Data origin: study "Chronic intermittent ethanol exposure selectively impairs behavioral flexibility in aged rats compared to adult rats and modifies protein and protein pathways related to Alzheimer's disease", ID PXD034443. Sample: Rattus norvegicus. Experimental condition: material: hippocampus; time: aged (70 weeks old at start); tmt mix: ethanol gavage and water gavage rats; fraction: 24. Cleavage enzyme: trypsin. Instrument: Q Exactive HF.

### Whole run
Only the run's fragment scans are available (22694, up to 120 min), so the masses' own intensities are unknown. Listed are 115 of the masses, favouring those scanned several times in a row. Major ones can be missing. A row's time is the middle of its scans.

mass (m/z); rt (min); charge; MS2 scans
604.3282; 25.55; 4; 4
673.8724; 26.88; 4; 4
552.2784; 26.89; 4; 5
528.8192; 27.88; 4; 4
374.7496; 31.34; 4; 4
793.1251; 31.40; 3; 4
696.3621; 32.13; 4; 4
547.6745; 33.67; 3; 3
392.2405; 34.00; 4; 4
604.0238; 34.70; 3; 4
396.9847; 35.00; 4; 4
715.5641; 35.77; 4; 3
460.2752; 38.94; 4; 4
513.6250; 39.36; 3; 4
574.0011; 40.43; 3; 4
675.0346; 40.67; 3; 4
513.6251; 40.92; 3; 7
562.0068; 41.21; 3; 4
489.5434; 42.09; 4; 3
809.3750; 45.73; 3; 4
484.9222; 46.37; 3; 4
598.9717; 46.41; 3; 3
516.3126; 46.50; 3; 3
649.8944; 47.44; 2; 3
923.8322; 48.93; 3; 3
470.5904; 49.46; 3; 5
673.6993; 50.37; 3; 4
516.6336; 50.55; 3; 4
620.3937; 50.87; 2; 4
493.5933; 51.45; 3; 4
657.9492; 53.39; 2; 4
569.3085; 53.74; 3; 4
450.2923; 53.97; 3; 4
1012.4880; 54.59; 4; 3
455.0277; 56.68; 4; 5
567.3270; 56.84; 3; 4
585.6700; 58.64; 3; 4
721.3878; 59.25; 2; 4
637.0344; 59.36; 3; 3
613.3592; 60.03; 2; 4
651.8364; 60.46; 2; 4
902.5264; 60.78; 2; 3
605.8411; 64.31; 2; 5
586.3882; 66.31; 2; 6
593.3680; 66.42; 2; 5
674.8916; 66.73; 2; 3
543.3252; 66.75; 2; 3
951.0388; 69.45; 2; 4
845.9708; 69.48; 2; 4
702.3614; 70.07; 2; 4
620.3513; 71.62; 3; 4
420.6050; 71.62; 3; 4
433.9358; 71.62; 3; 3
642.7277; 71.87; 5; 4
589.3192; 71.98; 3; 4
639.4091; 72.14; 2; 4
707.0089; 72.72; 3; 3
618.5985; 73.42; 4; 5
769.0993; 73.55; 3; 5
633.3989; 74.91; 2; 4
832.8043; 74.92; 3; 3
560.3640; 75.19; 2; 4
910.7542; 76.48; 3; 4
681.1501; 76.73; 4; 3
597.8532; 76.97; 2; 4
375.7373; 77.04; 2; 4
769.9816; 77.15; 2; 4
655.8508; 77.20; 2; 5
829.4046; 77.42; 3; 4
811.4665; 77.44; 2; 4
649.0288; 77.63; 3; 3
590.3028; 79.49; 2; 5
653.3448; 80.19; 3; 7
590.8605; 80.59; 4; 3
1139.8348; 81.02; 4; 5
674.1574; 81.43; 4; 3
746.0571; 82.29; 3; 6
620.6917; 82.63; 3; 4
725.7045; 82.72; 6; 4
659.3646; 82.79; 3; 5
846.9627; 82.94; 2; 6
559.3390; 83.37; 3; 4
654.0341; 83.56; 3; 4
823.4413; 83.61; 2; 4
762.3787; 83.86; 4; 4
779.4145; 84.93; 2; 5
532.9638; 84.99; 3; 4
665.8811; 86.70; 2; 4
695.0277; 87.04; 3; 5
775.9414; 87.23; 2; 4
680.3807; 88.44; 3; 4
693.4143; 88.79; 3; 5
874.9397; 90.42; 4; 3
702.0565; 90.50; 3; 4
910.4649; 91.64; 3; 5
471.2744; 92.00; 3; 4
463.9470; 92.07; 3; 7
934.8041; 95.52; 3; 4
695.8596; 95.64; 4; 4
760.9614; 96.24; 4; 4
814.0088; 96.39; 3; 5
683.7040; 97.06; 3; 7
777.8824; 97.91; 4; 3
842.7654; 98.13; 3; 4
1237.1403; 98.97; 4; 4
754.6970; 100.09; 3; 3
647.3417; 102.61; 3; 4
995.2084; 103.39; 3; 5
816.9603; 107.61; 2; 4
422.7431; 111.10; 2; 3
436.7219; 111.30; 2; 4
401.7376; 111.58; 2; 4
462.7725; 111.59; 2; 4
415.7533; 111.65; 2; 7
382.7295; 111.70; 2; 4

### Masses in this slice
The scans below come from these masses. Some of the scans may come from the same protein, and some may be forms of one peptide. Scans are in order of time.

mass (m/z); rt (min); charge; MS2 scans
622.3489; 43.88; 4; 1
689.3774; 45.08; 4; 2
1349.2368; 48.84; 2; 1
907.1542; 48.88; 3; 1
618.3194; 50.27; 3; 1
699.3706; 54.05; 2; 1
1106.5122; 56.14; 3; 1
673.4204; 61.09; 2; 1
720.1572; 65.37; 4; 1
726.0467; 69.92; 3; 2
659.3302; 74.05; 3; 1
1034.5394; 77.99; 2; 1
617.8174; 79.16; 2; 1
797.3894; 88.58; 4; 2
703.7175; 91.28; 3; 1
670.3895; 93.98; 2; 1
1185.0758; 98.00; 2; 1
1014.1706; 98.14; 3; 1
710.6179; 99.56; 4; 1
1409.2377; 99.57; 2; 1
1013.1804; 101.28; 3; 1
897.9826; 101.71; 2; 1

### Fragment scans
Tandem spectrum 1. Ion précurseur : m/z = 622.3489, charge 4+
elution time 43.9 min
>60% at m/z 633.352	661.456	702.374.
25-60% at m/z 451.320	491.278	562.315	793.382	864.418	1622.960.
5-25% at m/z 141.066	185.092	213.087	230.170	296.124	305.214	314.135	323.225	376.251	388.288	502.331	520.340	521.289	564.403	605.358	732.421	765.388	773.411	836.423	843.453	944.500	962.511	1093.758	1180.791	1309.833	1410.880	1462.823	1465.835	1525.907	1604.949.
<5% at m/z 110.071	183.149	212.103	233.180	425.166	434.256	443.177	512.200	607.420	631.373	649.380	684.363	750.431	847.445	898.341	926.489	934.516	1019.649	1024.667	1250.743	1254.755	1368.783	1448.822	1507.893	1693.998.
Peptide: (+304.21)-ADAAC(+57.02)APDTESK(+304.21)PIK(+304.21) (secure, 99%)
From: Diacylglycerol kinase gamma (Dgkg, P49620)
Peaks accounted for: 185.09 -> int(PD-CO), 213.09 -> int(PD), 296.12 -> int(PDT-H2O), 305.21 -> tag ion, 314.14 -> int(PDT), 376.25 -> b1+, 443.18 -> int(PDTE), 451.32 -> y1+, 491.28 -> b2+, 502.33 -> int(SK(+304.21)-H2O), 520.34 -> int(SK(+304.21)), 562.32 -> b3+, 564.40 -> y2+, 605.36 -> a4+, 631.37 -> int(ESK(+304.21)-H2O), 633.35 -> b4+, 649.38 -> int(ESK(+304.21)), 661.46 -> y3+, 750.43 -> int(TESK(+304.21)), 765.39 -> a5+, 793.38 -> b5+, 836.42 -> a6+, 864.42 -> b6+, 962.51 -> int(PDTESK(+304.21)), 1093.76 -> y4+, 1180.79 -> y5+, 1309.83 -> y6+, 1410.88 -> y7+, 1507.89 -> y8-H2O+, 1525.91 -> y8+, 1604.95 -> y9-H2O+, 1622.96 -> y9+, 1694.00 -> y10+

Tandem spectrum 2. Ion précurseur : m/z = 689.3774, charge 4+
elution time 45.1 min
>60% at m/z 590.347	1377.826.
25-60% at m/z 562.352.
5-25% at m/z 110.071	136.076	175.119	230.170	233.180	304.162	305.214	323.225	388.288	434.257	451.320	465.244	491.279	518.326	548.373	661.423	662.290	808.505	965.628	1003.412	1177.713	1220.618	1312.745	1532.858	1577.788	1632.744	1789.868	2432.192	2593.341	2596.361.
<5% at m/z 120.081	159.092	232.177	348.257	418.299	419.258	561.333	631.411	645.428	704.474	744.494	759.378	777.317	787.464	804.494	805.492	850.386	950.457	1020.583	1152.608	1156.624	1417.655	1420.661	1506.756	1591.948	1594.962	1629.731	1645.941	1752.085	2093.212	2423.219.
Peptide: (+304.21)-IK(+304.21)DPDAAK(+304.21)PEDWD(+57.02)ER (favoured, 75%); else something else (outside chance, 25%)
From: Calreticulin (Calr, P18418), if the peptide is right
Peaks accounted for: 159.09 -> immonium W, 175.12 -> y1+, 304.16 -> y2+, 305.21 -> tag ion, 418.30 -> b1+, 662.29 -> y4+, 777.32 -> y5+, 965.63 -> b3+, 1003.41 -> y7+, 1177.71 -> b5+, 1506.76 -> y9+, 1577.79 -> y10+, 1752.09 -> b8+, 1789.87 -> y12+, 2093.21 -> b11+

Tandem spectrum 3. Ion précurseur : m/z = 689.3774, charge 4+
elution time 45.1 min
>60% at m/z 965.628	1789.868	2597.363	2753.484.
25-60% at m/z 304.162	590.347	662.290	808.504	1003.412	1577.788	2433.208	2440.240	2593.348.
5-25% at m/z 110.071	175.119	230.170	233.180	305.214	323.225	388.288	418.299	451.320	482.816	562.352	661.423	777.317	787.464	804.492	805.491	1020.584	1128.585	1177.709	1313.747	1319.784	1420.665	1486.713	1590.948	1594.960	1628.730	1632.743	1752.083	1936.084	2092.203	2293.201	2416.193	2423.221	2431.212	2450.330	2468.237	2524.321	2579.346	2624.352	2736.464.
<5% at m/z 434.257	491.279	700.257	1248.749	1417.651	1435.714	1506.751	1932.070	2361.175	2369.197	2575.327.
Peptide: (+304.21)-IK(+304.21)DPDAAK(+304.21)PEDWD(+57.02)ER (favoured, 75%); else something else (outside chance, 25%)
From: Calreticulin (Calr, P18418), if the peptide is right
Peaks accounted for: 175.12 -> y1+, 304.16 -> y2+, 305.21 -> tag ion, 418.30 -> b1+, 662.29 -> y4+, 700.26 -> int(PEDWD(+57.02)), 777.32 -> y5+, 787.46 -> int(PDAAK(+304.21)), 965.63 -> b3+, 1003.41 -> y7+, 1177.71 -> b5+, 1248.75 -> b6+, 1319.78 -> b7+, 1435.71 -> y8+, 1506.75 -> y9+, 1577.79 -> y10+, 1752.08 -> b8+, 1789.87 -> y12+

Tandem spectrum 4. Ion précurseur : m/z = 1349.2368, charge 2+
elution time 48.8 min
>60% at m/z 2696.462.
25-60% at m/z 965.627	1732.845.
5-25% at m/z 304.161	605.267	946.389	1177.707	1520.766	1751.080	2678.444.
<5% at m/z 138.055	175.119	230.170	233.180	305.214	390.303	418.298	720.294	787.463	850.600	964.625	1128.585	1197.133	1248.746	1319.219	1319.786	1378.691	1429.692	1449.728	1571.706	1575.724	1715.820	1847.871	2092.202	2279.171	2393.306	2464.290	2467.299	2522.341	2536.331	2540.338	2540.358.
Peptide: (+304.21)-IK(+304.21)DPDAAK(+304.21)PEDWDER (secure, 99%)
From: Calreticulin (Calr, P18418)
Peaks accounted for: 175.12 -> y1+, 304.16 -> y2+, 305.21 -> tag ion, 390.30 -> a1+, 418.30 -> b1+, 605.27 -> y4+, 720.29 -> y5+, 787.46 -> int(PDAAK(+304.21)), 850.60 -> b2+, 946.39 -> y7+, 965.63 -> b3+, 1177.71 -> b5+, 1248.75 -> b6+, 1319.79 -> b7+, 1378.69 -> y8+, 1449.73 -> y9+, 1520.77 -> y10+, 1715.82 -> y12-NH3+, 1732.85 -> y12+, 1847.87 -> y13+

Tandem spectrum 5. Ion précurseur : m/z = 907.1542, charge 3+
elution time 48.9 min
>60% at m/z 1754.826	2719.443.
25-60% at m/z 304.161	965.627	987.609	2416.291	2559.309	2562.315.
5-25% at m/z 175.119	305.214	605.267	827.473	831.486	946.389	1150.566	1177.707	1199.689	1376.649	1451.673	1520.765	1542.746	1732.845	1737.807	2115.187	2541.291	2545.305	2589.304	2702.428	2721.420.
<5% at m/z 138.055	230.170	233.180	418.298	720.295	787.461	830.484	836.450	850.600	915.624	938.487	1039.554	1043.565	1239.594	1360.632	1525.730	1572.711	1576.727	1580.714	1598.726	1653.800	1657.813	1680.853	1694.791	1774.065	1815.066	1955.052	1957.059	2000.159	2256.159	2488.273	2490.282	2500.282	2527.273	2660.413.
Against scan 4, this peptide measures about 21.98 Da heavier. The peaks in common include scan 4's b2+, b3+, y1+, y2+, y4+, y5+, y7+ and y10+. Moved by the same mass: that scan's b5+ to 1199.69, y12+ to 1754.83.
Peptide: (+304.21)-IK(+304.21)DPDAAK(+304.21)PEDWDER, carrying a sodium ion in place of a proton (+21.982 Da) at an undetermined site (probable, 90%)
From: Calreticulin (Calr, P18418)
Peaks accounted for: 175.12 -> y1+, 304.16 -> y2+, 305.21 -> tag ion, 418.30 -> b1+, 605.27 -> y4+, 720.30 -> y5+, 850.60 -> b2+, 946.39 -> y7+, 965.63 -> b3+, 1199.69 -> b5+, 1520.77 -> y10+, 1737.81 -> y12-NH3+, 1754.83 -> y12+, 1774.07 -> b8+, 2000.16 -> b10+, 2115.19 -> b11+, 2416.29 -> b13+, 2719.44 -> precursor+

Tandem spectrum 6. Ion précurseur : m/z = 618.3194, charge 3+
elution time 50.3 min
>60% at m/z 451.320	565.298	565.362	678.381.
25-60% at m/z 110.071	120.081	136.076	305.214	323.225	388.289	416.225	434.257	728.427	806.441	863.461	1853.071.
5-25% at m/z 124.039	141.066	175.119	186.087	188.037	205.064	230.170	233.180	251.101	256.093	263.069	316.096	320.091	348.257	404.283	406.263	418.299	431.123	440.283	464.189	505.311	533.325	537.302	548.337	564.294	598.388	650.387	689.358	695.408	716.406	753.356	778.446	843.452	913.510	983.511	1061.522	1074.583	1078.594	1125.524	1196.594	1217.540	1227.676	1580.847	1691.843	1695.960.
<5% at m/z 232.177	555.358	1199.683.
Peptide: (+304.21)-EMLQGM(+15.99)DYNK(+304.21) (secure, 99%)
From: Diacylglycerol kinase gamma (Dgkg, P49620)
Peaks accounted for: 136.08 -> immonium Y, 186.09 -> int(QG), 205.06 -> int(GM(+15.99)), 263.07 -> int(M(+15.99)D), 305.21 -> tag ion, 320.09 -> int(GM(+15.99)D), 406.26 -> a1+, 434.26 -> b1+, 451.32 -> y1+, 537.30 -> a2+, 548.34 -> y2-NH3+, 565.30 -> b2+, 565.36 -> y2+, 650.39 -> a3+, 678.38 -> b3+, 728.43 -> y3+, 778.45 -> a4+, 806.44 -> b4+, 843.45 -> y4+, 863.46 -> b5+, 983.51 -> y6-CH4SO+, 1061.52 -> b7-CH4SO+, 1125.52 -> b7+

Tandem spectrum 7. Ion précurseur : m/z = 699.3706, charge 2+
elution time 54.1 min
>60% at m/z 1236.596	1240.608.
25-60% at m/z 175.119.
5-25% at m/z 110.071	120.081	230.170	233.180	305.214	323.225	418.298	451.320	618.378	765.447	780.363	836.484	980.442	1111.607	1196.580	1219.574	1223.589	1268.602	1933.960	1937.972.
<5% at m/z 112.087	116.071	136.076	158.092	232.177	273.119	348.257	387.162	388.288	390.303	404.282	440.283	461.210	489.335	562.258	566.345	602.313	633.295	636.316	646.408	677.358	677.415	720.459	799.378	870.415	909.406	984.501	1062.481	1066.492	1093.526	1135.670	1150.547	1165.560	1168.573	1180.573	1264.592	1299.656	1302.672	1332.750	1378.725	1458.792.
Peptide: (+304.21)-LAEFATGNDR (secure, 99%)
From: 14-3-3 protein epsilon (Ywhae, P62260)
Peaks accounted for: 112.09 -> immonium R-NH3, 120.08 -> immonium F, 158.09 -> y1-NH3+, 175.12 -> y1+, 273.12 -> y2-NH3+, 305.21 -> tag ion, 387.16 -> y3-NH3+, 390.30 -> a1+, 418.30 -> b1+, 461.21 -> y4+, 489.34 -> b2+, 562.26 -> y5+, 618.38 -> b3+, 633.30 -> y6+, 765.45 -> b4+, 780.36 -> y7+, 836.48 -> b5+, 909.41 -> y8+, 980.44 -> y9+

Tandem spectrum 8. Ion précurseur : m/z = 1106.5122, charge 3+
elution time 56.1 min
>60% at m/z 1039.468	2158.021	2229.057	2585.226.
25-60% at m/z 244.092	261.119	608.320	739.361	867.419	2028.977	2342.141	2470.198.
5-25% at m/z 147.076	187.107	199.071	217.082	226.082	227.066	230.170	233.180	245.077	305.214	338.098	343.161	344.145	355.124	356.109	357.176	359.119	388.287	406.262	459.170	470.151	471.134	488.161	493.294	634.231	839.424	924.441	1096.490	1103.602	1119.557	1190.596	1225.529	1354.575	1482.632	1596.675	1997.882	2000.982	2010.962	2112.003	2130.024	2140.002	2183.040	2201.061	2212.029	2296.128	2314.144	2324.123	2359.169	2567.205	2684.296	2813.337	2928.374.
Peptide: (+304.21)-TSDMQGDGEEQNK(+304.21)EALQDVEDENQ (secure, 99%)
From: 14-3-3 protein epsilon (Ywhae, P62260)
Peaks accounted for: 147.08 -> y1+, 217.08 -> int(ED-CO), 227.07 -> int(ED-H2O), 244.09 -> y2-NH3+, 245.08 -> int(ED), 261.12 -> y2+, 305.21 -> tag ion, 343.16 -> int(QDV), 344.15 -> int(DVE), 357.18 -> int(LQD), 359.12 -> int(DEN), 406.26 -> b1+, 459.17 -> int(DVED), 488.16 -> y4-NH3+, 493.29 -> b2+, 608.32 -> b3+, 634.23 -> y5+, 739.36 -> b4+, 839.42 -> a5+, 867.42 -> b5+, 924.44 -> b6+, 1039.47 -> b7+, 1096.49 -> b8+, 1225.53 -> b9+, 1354.58 -> b10+, 1482.63 -> b11+, 1596.68 -> b12+, 2000.98 -> a13+, 2010.96 -> b13-H2O+, 2028.98 -> b13+, 2130.02 -> a14+, 2140.00 -> b14-H2O+, 2158.02 -> b14+, 2201.06 -> a15+, 2212.03 -> b15-NH3+, 2229.06 -> b15+, 2314.14 -> a16+, 2324.12 -> b16-H2O+, 2342.14 -> b16+, 2470.20 -> b17+, 2567.21 -> b18-H2O+, 2585.23 -> b18+, 2684.30 -> b19+, 2813.34 -> b20+, 2928.37 -> b21+

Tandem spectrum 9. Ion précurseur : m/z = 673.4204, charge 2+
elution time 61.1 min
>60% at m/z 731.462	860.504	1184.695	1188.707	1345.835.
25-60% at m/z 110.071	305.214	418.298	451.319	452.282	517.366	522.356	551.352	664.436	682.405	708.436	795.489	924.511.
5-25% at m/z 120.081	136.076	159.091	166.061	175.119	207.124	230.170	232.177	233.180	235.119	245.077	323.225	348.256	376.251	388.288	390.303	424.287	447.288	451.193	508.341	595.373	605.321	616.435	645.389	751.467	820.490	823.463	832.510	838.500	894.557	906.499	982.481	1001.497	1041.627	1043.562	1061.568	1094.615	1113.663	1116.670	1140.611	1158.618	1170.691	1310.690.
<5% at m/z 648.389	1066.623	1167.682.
Peptide: (+304.21)-FVLSSGK(+304.21) (secure, 99%)
From: Calreticulin (Calr, P18418)
Peaks accounted for: 120.08 -> immonium F, 305.21 -> tag ion, 424.29 -> a1+, 451.32 -> y1+, 452.28 -> b1+, 508.34 -> y2+, 551.35 -> b2+, 595.37 -> y3+, 664.44 -> b3+, 682.41 -> y4+, 751.47 -> b4+, 795.49 -> y5+, 820.49 -> b5-H2O+, 838.50 -> b5+, 894.56 -> y6+, 1345.84 -> precursor+

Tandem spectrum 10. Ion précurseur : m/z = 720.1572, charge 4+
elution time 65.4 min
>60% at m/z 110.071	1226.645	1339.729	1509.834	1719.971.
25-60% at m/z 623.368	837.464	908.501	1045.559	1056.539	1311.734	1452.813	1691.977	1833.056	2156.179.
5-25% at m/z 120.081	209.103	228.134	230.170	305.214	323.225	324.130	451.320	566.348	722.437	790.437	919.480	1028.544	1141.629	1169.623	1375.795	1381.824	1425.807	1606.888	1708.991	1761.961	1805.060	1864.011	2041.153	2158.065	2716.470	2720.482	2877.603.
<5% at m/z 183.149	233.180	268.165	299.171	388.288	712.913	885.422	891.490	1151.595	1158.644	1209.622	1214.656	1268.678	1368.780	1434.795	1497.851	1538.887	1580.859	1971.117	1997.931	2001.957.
Peptide: (+304.21)-RAEEEHLGILGPLIHADVGDK(+304.21) (secure, 99%)
From: a variant or close relative of Ceruloplasmin (Cp, P13635)
Peaks accounted for: 110.07 -> immonium H, 209.10 -> int(HA), 268.17 -> int(LGP), 305.21 -> tag ion, 324.13 -> int(HAD), 451.32 -> y1+, 566.35 -> y2+, 623.37 -> y3+, 722.44 -> y4+, 790.44 -> b4+, 837.46 -> y5+, 891.49 -> a5+, 908.50 -> y6+, 919.48 -> b5+, 1028.54 -> a6+, 1045.56 -> y7+, 1056.54 -> b6+, 1141.63 -> a7+, 1158.64 -> y8+, 1169.62 -> b7+, 1209.62 -> b8-NH3+, 1226.65 -> b8+, 1311.73 -> a9+, 1339.73 -> b9+, 1368.78 -> y10+, 1425.81 -> y11+, 1434.80 -> b10-H2O+, 1452.81 -> b10+, 1509.83 -> b11+, 1538.89 -> y12+, 1606.89 -> b12+, 1691.98 -> y14-NH3+, 1708.99 -> y14+, 1719.97 -> b13+, 1805.06 -> y15-NH3+, 1833.06 -> b14+, 2041.15 -> b16+, 2156.18 -> b17+, 2877.60 -> precursor+

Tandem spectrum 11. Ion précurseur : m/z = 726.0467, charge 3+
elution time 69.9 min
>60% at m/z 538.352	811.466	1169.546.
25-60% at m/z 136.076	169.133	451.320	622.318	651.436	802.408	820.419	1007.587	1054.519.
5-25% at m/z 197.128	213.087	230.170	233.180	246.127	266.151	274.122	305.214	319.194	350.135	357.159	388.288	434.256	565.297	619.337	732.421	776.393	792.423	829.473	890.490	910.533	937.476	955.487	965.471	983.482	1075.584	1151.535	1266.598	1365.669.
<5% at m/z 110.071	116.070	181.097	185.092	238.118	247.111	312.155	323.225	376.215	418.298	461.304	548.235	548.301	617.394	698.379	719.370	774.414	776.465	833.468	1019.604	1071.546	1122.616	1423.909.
Peptide: (+304.21)-EMGPTYADPVC(+57.02)LSK(+304.21) (secure, 99%)
From: Ceruloplasmin (Cp, P13635)
Peaks accounted for: 136.08 -> immonium Y, 169.13 -> int(PV-CO), 185.09 -> int(DP-CO), 197.13 -> int(PV), 213.09 -> int(DP), 246.13 -> int(C(+57.02)L-CO), 274.12 -> int(C(+57.02)L), 305.21 -> tag ion, 312.16 -> int(DPV), 350.14 -> int(YAD), 357.16 -> int(PVC(+57.02)), 434.26 -> b1+, 451.32 -> y1+, 538.35 -> y2+, 548.24 -> int(PTYAD), 565.30 -> b2+, 622.32 -> b3+, 651.44 -> y3+, 719.37 -> b4+, 792.42 -> a5+, 802.41 -> b5-H2O+, 811.47 -> y4+, 820.42 -> b5+, 910.53 -> y5+, 955.49 -> a6+, 965.47 -> b6-H2O+, 983.48 -> b6+, 1007.59 -> y6+, 1054.52 -> b7+, 1122.62 -> y7+, 1151.54 -> b8-H2O+, 1169.55 -> b8+, 1266.60 -> b9+, 1365.67 -> b10+

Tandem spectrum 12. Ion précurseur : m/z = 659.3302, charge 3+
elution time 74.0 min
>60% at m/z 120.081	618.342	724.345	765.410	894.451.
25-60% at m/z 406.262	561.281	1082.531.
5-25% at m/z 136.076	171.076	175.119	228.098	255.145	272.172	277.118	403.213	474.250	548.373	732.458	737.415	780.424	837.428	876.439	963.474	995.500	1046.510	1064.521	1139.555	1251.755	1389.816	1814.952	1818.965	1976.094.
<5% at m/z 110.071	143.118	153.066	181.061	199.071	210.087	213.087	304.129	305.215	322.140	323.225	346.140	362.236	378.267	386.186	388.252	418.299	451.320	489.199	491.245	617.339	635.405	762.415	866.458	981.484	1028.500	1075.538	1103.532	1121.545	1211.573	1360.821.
Peptide: (+304.21)-TPDFESTGLYSAMPR (secure, 99%)
From: Glycine amidinotransferase, mitochondrial (Gatm, P50442)
Peaks accounted for: 120.08 -> immonium F, 136.08 -> immonium Y, 175.12 -> y1+, 213.09 -> int(PD), 255.15 -> y2-NH3+, 272.17 -> y2+, 277.12 -> int(FE), 304.13 -> int(YSA-H2O), 305.22 -> tag ion, 322.14 -> int(YSA), 378.27 -> a1+, 386.19 -> y3-NH3+, 403.21 -> y3+, 406.26 -> b1+, 474.25 -> y4+, 489.20 -> int(PDFE), 561.28 -> y5+, 618.34 -> b3+, 724.35 -> y6+, 737.42 -> a4+, 765.41 -> b4+, 837.43 -> y7+, 866.46 -> a5+, 876.44 -> b5-H2O+, 894.45 -> b5+, 963.47 -> b6-H2O+, 981.48 -> b6+, 995.50 -> y9+, 1064.52 -> b7-H2O+, 1082.53 -> b7+, 1121.55 -> b8-H2O+, 1139.56 -> b8+, 1211.57 -> y11+

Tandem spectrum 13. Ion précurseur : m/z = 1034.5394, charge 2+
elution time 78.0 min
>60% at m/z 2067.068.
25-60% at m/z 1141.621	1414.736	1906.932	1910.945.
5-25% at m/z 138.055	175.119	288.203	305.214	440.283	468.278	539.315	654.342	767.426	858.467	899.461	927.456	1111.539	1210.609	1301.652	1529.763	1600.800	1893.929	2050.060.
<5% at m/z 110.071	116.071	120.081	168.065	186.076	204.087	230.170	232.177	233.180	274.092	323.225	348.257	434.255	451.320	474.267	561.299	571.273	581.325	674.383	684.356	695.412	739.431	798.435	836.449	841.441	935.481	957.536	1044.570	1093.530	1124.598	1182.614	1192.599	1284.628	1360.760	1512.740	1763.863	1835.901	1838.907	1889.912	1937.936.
Peptide: (+304.21)-YADLC(+57.02)PSVPSLSGEIR (secure, 99%)
From: E3 ubiquitin-protein ligase Praja-2 (Pja2, Q63364)
Peaks accounted for: 175.12 -> y1+, 288.20 -> y2+, 305.21 -> tag ion, 440.28 -> a1+, 468.28 -> b1+, 474.27 -> y4+, 539.32 -> b2+, 561.30 -> y5+, 571.27 -> int(PSLSGE), 581.33 -> int(PSVPSL), 654.34 -> b3+, 674.38 -> y6+, 739.43 -> a4+, 767.43 -> b4+, 841.44 -> y8-NH3+, 858.47 -> y8+, 899.46 -> a5+, 927.46 -> b5+, 957.54 -> y9+, 1044.57 -> y10+, 1093.53 -> b7-H2O+, 1111.54 -> b7+, 1124.60 -> y11-NH3+, 1141.62 -> y11+, 1182.61 -> a8+, 1192.60 -> b8-H2O+, 1210.61 -> b8+, 1284.63 -> y12-NH3+, 1301.65 -> y12+, 1414.74 -> y13+, 1512.74 -> y14-NH3+, 1529.76 -> y14+, 1600.80 -> y15+

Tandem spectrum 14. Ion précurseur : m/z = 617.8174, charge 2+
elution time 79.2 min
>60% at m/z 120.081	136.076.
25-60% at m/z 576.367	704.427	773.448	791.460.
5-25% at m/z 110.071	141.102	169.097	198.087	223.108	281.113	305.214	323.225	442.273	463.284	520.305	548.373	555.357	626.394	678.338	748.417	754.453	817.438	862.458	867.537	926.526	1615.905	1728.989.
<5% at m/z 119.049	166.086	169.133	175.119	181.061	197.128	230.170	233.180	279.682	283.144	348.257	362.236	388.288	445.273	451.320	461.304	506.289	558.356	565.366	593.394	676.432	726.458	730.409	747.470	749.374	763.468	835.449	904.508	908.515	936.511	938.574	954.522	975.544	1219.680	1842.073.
Peptide: (+304.21)-GTLQSYFD (secure, 99%)
From: Glycine amidinotransferase, mitochondrial (Gatm, P50442)
Peaks accounted for: 120.08 -> immonium F, 136.08 -> immonium Y, 281.11 -> y2+, 305.21 -> tag ion, 362.24 -> b1+, 445.27 -> b2-H2O+, 463.28 -> b2+, 548.37 -> a3+, 558.36 -> b3-H2O+, 576.37 -> b3+, 676.43 -> a4+, 704.43 -> b4+, 763.47 -> a5+, 773.45 -> b5-H2O+, 791.46 -> b5+, 926.53 -> a6+, 936.51 -> b6-H2O+, 954.52 -> b6+

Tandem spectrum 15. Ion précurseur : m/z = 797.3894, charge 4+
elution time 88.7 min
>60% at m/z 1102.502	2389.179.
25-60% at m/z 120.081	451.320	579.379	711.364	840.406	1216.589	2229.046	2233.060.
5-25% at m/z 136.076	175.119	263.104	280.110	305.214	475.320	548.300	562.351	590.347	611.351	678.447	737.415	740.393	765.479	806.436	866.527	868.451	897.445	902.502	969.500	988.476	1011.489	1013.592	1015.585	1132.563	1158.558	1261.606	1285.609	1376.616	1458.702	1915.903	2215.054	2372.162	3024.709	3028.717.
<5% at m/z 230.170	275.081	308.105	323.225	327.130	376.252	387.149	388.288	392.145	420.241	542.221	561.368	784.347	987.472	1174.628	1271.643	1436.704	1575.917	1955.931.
Peptide: (+304.21)-AVDFC(+57.02)NFIPDNSQLEYTQEC(+57.02)K(+304.21) (secure, 99%)
From: Regulator of MON1-CCZ1 complex (Rmc1, Q5PPI8)
Peaks accounted for: 120.08 -> immonium F, 136.08 -> immonium Y, 305.21 -> tag ion, 327.13 -> int(PDN), 376.25 -> b1+, 451.32 -> y1+, 475.32 -> b2+, 542.22 -> int(PDNSQ), 562.35 -> a3+, 590.35 -> b3+, 611.35 -> y2+, 737.42 -> b4+, 740.39 -> y3+, 868.45 -> y4+, 897.45 -> b5+, 969.50 -> y5+, 1011.49 -> b6+, 1132.56 -> y6+, 1158.56 -> b7+, 1261.61 -> y7+, 1271.64 -> b8+, 1915.90 -> y13+

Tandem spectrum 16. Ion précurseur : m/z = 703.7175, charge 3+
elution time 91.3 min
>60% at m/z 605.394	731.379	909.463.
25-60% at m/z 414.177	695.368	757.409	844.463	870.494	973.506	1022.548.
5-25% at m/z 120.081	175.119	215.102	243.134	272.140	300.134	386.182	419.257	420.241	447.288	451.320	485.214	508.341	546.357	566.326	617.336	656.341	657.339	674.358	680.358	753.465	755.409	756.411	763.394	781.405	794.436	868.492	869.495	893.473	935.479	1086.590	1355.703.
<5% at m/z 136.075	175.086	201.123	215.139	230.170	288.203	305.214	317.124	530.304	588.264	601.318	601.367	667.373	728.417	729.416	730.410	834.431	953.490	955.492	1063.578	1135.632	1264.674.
Peptide: (+304.21)-NFEVDLLEIGGSQNLR selected as M+1 (secure, 99%)
From: ADP-ribosylation factor like GTPase 10 (Arl10, A0A8I6AS90)
Peaks accounted for: 120.08 -> immonium F, 175.12 -> y1+, 215.10 -> int(VD), 215.14 -> int(LE-CO), 243.13 -> int(LE), 288.20 -> y2+, 305.21 -> tag ion, 419.26 -> b1+, 530.30 -> y4+, 566.33 -> b2+, 617.34 -> y5+, 656.34 -> y6-H2O+, 657.34 -> y6-H2O+ 13C, 667.37 -> a3+, 674.36 -> y6+, 695.37 -> b3+, 731.38 -> y7+, 763.39 -> y14-NH3++, 794.44 -> b4+, 844.46 -> y8+, 909.46 -> b5+, 955.49 -> y9-H2O+, 973.51 -> y9+, 1022.55 -> b6+, 1086.59 -> y10+, 1135.63 -> b7+, 1264.67 -> b8+

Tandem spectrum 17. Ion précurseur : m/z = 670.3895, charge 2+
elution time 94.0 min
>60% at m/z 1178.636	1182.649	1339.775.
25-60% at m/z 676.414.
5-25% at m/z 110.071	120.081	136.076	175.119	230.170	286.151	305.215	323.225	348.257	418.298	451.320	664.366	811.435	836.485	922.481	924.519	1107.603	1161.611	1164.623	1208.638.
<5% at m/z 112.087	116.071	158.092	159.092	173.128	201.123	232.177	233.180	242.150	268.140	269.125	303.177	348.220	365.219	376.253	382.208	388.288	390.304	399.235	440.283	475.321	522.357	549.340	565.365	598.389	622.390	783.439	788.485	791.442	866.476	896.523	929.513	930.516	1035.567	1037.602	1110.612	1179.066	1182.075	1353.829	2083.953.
Peptide: (+304.21)-LMDFLLQR (secure, 99%)
From: Regulator of MON1-CCZ1 complex (Rmc1, Q5PPI8)
Peaks accounted for: 112.09 -> immonium R-NH3, 120.08 -> immonium F, 158.09 -> y1-NH3+, 175.12 -> y1+, 286.15 -> y2-NH3+, 303.18 -> y2+, 305.22 -> tag ion, 390.30 -> a1+, 399.24 -> y3-NH3+, 418.30 -> b1+, 549.34 -> b2+, 664.37 -> b3+, 676.41 -> y5+, 783.44 -> a4+, 791.44 -> y6+, 811.44 -> b4+, 896.52 -> a5+, 922.48 -> y7+, 924.52 -> b5+, 1037.60 -> b6+, 1339.78 -> precursor+

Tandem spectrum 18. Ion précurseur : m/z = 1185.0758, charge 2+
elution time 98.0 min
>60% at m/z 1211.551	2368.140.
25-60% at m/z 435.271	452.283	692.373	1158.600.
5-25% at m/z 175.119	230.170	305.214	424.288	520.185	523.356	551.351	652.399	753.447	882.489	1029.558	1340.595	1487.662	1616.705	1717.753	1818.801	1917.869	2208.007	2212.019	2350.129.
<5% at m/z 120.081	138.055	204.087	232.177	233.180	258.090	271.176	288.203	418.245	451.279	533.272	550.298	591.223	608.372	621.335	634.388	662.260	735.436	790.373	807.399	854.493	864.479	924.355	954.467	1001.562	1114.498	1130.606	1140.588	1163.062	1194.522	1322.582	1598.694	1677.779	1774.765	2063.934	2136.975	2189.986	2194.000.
Peptide: (+304.21)-FVTTEFEPC(+57.02)FDAADFIR (secure, 99%)
From: Glycine amidinotransferase, mitochondrial (Gatm, P50442)
Peaks accounted for: 120.08 -> immonium F, 175.12 -> y1+, 258.09 -> int(PC(+57.02)), 271.18 -> y2-NH3+, 288.20 -> y2+, 305.21 -> tag ion, 418.25 -> y3-NH3+, 424.29 -> a1+, 435.27 -> y3+, 452.28 -> b1+, 520.19 -> int(PC(+57.02)FD), 523.36 -> a2+, 533.27 -> y4-NH3+, 550.30 -> y4+, 551.35 -> b2+, 591.22 -> int(PC(+57.02)FDA), 621.34 -> y5+, 634.39 -> b3-H2O+, 652.40 -> b3+, 662.26 -> int(PC(+57.02)FDAA), 692.37 -> y6+, 735.44 -> b4-H2O+, 753.45 -> b4+, 790.37 -> y7-NH3+, 807.40 -> y7+, 854.49 -> a5+, 864.48 -> b5-H2O+, 882.49 -> b5+, 954.47 -> y8+, 1001.56 -> a6+, 1029.56 -> b6+, 1114.50 -> y9+, 1130.61 -> a7+, 1140.59 -> b7-H2O+, 1158.60 -> b7+, 1194.52 -> y10-NH3+, 1211.55 -> y10+, 1322.58 -> y11-H2O+, 1340.60 -> y11+, 1487.66 -> y12+, 1598.69 -> y13-H2O+, 1616.71 -> y13+, 1677.78 -> b11+, 1717.75 -> y14+, 1818.80 -> y15+, 1917.87 -> y16+, 2063.93 -> b15-H2O+

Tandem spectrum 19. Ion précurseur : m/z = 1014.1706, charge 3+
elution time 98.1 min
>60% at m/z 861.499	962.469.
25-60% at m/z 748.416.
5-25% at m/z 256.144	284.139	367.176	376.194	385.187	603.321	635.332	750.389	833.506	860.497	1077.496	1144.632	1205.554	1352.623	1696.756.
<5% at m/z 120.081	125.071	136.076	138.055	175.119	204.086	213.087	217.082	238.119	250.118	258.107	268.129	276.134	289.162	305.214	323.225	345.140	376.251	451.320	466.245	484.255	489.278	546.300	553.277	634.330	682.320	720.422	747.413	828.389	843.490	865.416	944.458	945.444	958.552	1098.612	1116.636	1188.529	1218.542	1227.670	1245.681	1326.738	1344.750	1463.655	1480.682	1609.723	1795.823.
Peptide: (+304.21)-ASGDLLPWTVSEQFQDPDFGGLSGGR (secure, 99%)
From: RNA cytidine acetyltransferase (Nat10, A6HNS0)
Peaks accounted for: 120.08 -> immonium F, 175.12 -> y1+, 213.09 -> int(DP), 217.08 -> int(SE), 256.14 -> int(PW-CO), 258.11 -> int(EQ), 276.13 -> int(QF), 284.14 -> int(PW), 289.16 -> y3+, 305.21 -> tag ion, 345.14 -> int(SEQ), 367.18 -> int(PWT-H2O), 376.19 -> y4+, 376.25 -> b1+, 385.19 -> int(PWT), 484.26 -> int(PWTV), 489.28 -> y5+, 546.30 -> y6+, 603.32 -> y7+, 635.33 -> b4+, 720.42 -> a5+, 748.42 -> b5+, 750.39 -> y8+, 833.51 -> a6+, 843.49 -> b6-H2O+, 861.50 -> b6+, 865.42 -> y9+, 944.46 -> y10-H2O+, 945.44 -> y10-NH3+, 958.55 -> b7+, 962.47 -> y10+, 1077.50 -> y11+, 1116.64 -> a8+, 1144.63 -> b8+, 1188.53 -> y12-NH3+, 1205.55 -> y12+, 1227.67 -> b9-H2O+, 1245.68 -> b9+, 1326.74 -> b10-H2O+, 1344.75 -> b10+, 1352.62 -> y13+, 1463.66 -> y14-NH3+, 1480.68 -> y14+, 1609.72 -> y15+, 1696.76 -> y16+, 1795.82 -> y17+

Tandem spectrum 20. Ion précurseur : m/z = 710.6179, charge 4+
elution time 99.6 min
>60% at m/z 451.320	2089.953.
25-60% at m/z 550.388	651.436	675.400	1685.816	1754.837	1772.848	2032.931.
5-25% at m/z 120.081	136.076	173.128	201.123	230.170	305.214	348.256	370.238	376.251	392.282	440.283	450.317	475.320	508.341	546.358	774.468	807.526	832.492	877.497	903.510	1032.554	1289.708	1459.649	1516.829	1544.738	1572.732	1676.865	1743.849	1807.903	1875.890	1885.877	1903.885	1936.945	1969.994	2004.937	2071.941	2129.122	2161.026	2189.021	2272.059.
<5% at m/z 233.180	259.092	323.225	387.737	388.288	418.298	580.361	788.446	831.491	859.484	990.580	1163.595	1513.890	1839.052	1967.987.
Peptide: no peptide assigned

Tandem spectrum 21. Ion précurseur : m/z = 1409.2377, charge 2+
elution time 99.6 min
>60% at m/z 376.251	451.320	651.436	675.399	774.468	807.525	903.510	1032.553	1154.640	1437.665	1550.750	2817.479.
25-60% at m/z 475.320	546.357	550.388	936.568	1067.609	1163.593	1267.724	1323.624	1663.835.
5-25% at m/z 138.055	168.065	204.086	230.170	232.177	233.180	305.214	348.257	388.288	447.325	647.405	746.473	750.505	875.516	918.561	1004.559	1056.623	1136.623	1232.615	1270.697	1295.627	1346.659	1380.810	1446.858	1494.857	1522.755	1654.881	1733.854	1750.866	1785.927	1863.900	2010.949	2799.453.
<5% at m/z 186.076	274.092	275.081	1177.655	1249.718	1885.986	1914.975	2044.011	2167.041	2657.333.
Peptide: (+304.21)-AVAEVEEMC(+57.02)NILSMEGVTVK(+304.21) (secure, 99%)
From: Glycine amidinotransferase, mitochondrial (Gatm, P50442)
Peaks accounted for: 275.08 -> int(C(+57.02)N), 305.21 -> tag ion, 348.26 -> a1+, 376.25 -> b1+, 447.33 -> a2+, 451.32 -> y1+, 475.32 -> b2+, 546.36 -> b3+, 550.39 -> y2+, 647.41 -> a4+, 651.44 -> y3+, 675.40 -> b4+, 746.47 -> a5+, 750.51 -> y4+, 774.47 -> b5+, 807.53 -> y5+, 875.52 -> a6+, 903.51 -> b6+, 918.56 -> y6-H2O+, 936.57 -> y6+, 1004.56 -> a7+, 1032.55 -> b7+, 1067.61 -> y7+, 1136.62 -> y8-H2O+, 1154.64 -> y8+, 1163.59 -> b8+, 1249.72 -> y9-H2O+, 1267.72 -> y9+, 1295.63 -> a9+, 1323.62 -> b9+, 1380.81 -> y10+, 1437.67 -> b10+, 1494.86 -> y11+, 1522.76 -> a11+, 1550.75 -> b11+, 1654.88 -> y12+, 1663.84 -> b12+, 1733.85 -> b13-NH3+, 1750.87 -> b13+, 1785.93 -> y13+, 1863.90 -> b14-H2O+, 1914.98 -> y14+, 2010.95 -> b15+, 2044.01 -> y15+, 2167.04 -> b17+, 2817.48 -> precursor+

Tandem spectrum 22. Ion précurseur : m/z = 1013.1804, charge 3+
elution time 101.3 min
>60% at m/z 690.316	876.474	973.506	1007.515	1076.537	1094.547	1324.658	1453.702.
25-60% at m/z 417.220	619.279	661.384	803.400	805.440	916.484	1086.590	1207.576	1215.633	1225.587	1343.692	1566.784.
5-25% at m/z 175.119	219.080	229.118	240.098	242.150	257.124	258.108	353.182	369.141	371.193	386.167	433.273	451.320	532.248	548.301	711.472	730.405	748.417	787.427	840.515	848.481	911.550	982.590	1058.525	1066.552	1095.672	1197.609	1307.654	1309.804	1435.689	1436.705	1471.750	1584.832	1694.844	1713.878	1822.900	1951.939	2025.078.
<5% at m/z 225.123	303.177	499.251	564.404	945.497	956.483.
Peptide: (+304.21)-QDLSGAMSMVELQQELGLLASDNQR (secure, 99%)
From: ADP-ribosylation factor like GTPase 10 (Arl10, A0A8I6AS90)
Peaks accounted for: 175.12 -> y1+, 219.08 -> int(MS), 229.12 -> int(DL), 240.10 -> int(QE-H2O), 242.15 -> int(LQ), 257.12 -> int(QQ), 258.11 -> int(QE), 303.18 -> y2+, 353.18 -> int(ELQ-H2O), 371.19 -> int(ELQ), 386.17 -> int(QQE), 417.22 -> y3+, 433.27 -> b1+, 499.25 -> int(ELQQ), 532.25 -> y4+, 548.30 -> b2+, 619.28 -> y5+, 661.38 -> b3+, 690.32 -> y6+, 730.41 -> b4-H2O+, 748.42 -> b4+, 787.43 -> b5-H2O+, 803.40 -> y7+, 805.44 -> b5+, 848.48 -> a6+, 876.47 -> b6+, 916.48 -> y8+, 956.48 -> y9-NH3+, 973.51 -> y9+, 1007.52 -> b7+, 1066.55 -> a8+, 1076.54 -> b8-H2O+, 1086.59 -> y10+, 1094.55 -> b8+, 1207.58 -> b9-H2O+, 1215.63 -> y11+, 1225.59 -> b9+, 1324.66 -> b10+, 1343.69 -> y12+, 1435.69 -> b11-H2O+, 1453.70 -> b11+, 1471.75 -> y13+, 1566.78 -> b12+, 1584.83 -> y14+, 1694.84 -> b13+, 1713.88 -> y15+, 1822.90 -> b14+, 1951.94 -> b15+

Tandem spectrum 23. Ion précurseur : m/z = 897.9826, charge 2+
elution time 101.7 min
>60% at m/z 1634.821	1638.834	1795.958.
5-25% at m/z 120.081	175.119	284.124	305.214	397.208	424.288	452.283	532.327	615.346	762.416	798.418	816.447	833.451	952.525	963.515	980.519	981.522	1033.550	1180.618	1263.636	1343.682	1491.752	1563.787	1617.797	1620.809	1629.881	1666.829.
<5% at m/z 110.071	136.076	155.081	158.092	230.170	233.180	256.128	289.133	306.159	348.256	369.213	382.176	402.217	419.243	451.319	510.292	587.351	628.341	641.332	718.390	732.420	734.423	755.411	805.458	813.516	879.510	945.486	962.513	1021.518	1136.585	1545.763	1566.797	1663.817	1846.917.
Peptide: (+304.21)-FYFAFPGEILMR (secure, 99%)
From: Excitatory amino acid transporter 3 (Slc1a1, P51907)
Peaks accounted for: 120.08 -> immonium F, 136.08 -> immonium Y, 158.09 -> y1-NH3+, 175.12 -> y1+, 284.12 -> int(PGE), 289.13 -> y2-NH3+, 305.21 -> tag ion, 306.16 -> y2+, 382.18 -> int(YFA), 397.21 -> int(PGEI), 402.22 -> y3-NH3+, 419.24 -> y3+, 424.29 -> a1+, 452.28 -> b1+, 510.29 -> int(PGEIL), 532.33 -> y4+, 587.35 -> a2+, 615.35 -> b2+, 641.33 -> int(PGEILM), 718.39 -> y6+, 734.42 -> a3+, 762.42 -> b3+, 798.42 -> y7-NH3+, 805.46 -> a4+, 833.45 -> b4+, 945.49 -> y8-NH3+, 952.53 -> a5+, 962.51 -> y8+, 963.52 -> y8+ 13C, 980.52 -> b5+, 981.52 -> b5+ 13C, 1033.55 -> y9+, 1180.62 -> y10+, 1263.64 -> b8+, 1343.68 -> y11+

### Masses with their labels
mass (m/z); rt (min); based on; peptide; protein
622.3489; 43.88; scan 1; (+304.21)-ADAAC(+57.02)APDTESK(+304.21)PIK(+304.21); Dgkg
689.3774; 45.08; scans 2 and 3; (+304.21)-IK(+304.21)DPDAAK(+304.21)PEDWD(+57.02)ER (uncertain); Calr, if the peptide is right
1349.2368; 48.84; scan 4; (+304.21)-IK(+304.21)DPDAAK(+304.21)PEDWDER; Calr
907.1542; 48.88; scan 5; (+304.21)-IK(+304.21)DPDAAK(+304.21)PEDWDER, carrying a sodium ion in place of a proton (+21.982 Da) at an undetermined site; Calr
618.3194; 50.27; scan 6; (+304.21)-EMLQGM(+15.99)DYNK(+304.21); Dgkg
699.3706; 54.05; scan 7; (+304.21)-LAEFATGNDR; Ywhae
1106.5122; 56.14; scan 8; (+304.21)-TSDMQGDGEEQNK(+304.21)EALQDVEDENQ; Ywhae
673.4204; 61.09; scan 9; (+304.21)-FVLSSGK(+304.21); Calr
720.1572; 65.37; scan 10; (+304.21)-RAEEEHLGILGPLIHADVGDK(+304.21); a variant or close relative of Cp
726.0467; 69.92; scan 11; (+304.21)-EMGPTYADPVC(+57.02)LSK(+304.21); Cp
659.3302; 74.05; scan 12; (+304.21)-TPDFESTGLYSAMPR; Gatm
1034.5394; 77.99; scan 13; (+304.21)-YADLC(+57.02)PSVPSLSGEIR; Pja2
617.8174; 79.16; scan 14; (+304.21)-GTLQSYFD; Gatm
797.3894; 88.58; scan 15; (+304.21)-AVDFC(+57.02)NFIPDNSQLEYTQEC(+57.02)K(+304.21); Rmc1
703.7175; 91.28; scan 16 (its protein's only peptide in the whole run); (+304.21)-NFEVDLLEIGGSQNLR selected as M+1; Arl10 (rests on one peptide)
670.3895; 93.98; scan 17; (+304.21)-LMDFLLQR; Rmc1
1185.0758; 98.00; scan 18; (+304.21)-FVTTEFEPC(+57.02)FDAADFIR; Gatm
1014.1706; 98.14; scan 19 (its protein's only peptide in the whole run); (+304.21)-ASGDLLPWTVSEQFQDPDFGGLSGGR; Nat10 (rests on one peptide)
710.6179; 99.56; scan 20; unlabelled; -
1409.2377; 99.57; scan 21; (+304.21)-AVAEVEEMC(+57.02)NILSMEGVTVK(+304.21); Gatm
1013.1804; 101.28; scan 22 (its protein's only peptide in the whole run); (+304.21)-QDLSGAMSMVELQQELGLLASDNQR; Arl10 (rests on one peptide)
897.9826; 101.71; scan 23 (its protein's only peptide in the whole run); (+304.21)-FYFAFPGEILMR; Slc1a1 (rests on one peptide)

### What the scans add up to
- Scans 1 and 6: 2 peptides of Diacylglycerol kinase gamma (Dgkg, P49620). These scans cover residues 113-127 and 224-233 of its 788 residues.
- Scans 4, 5 and 9: 2 peptides of Calreticulin (Calr, P18418). These scans cover residues 49-55 and 208-222 of its 416 residues. Scans 2 and 3 may belong here too.
- Scans 7 and 8: 2 peptides of 14-3-3 protein epsilon (Ywhae, P62260). These scans cover residues 132-141 and 232-255 of its 255 residues.
- Scans 10 and 11: 2 peptides of Ceruloplasmin (Cp, P13635) or of its close relatives.
- Scans 12, 14, 18 and 21: 4 peptides of Glycine amidinotransferase, mitochondrial (Gatm, P50442). These scans cover residues 123-142, 155-169, 244-260 and 416-423 of its 423 residues.
- Scans 15 and 17: 2 peptides of Regulator of MON1-CCZ1 complex (Rmc1, Q5PPI8). These scans cover residues 87-107 and 376-383 of its 657 residues.
- Scans 16 and 22: 2 peptides of ADP-ribosylation factor like GTPase 10 (Arl10, A0A8I6AS90). These scans cover residues 153-168 and 219-243 of its 276 residues.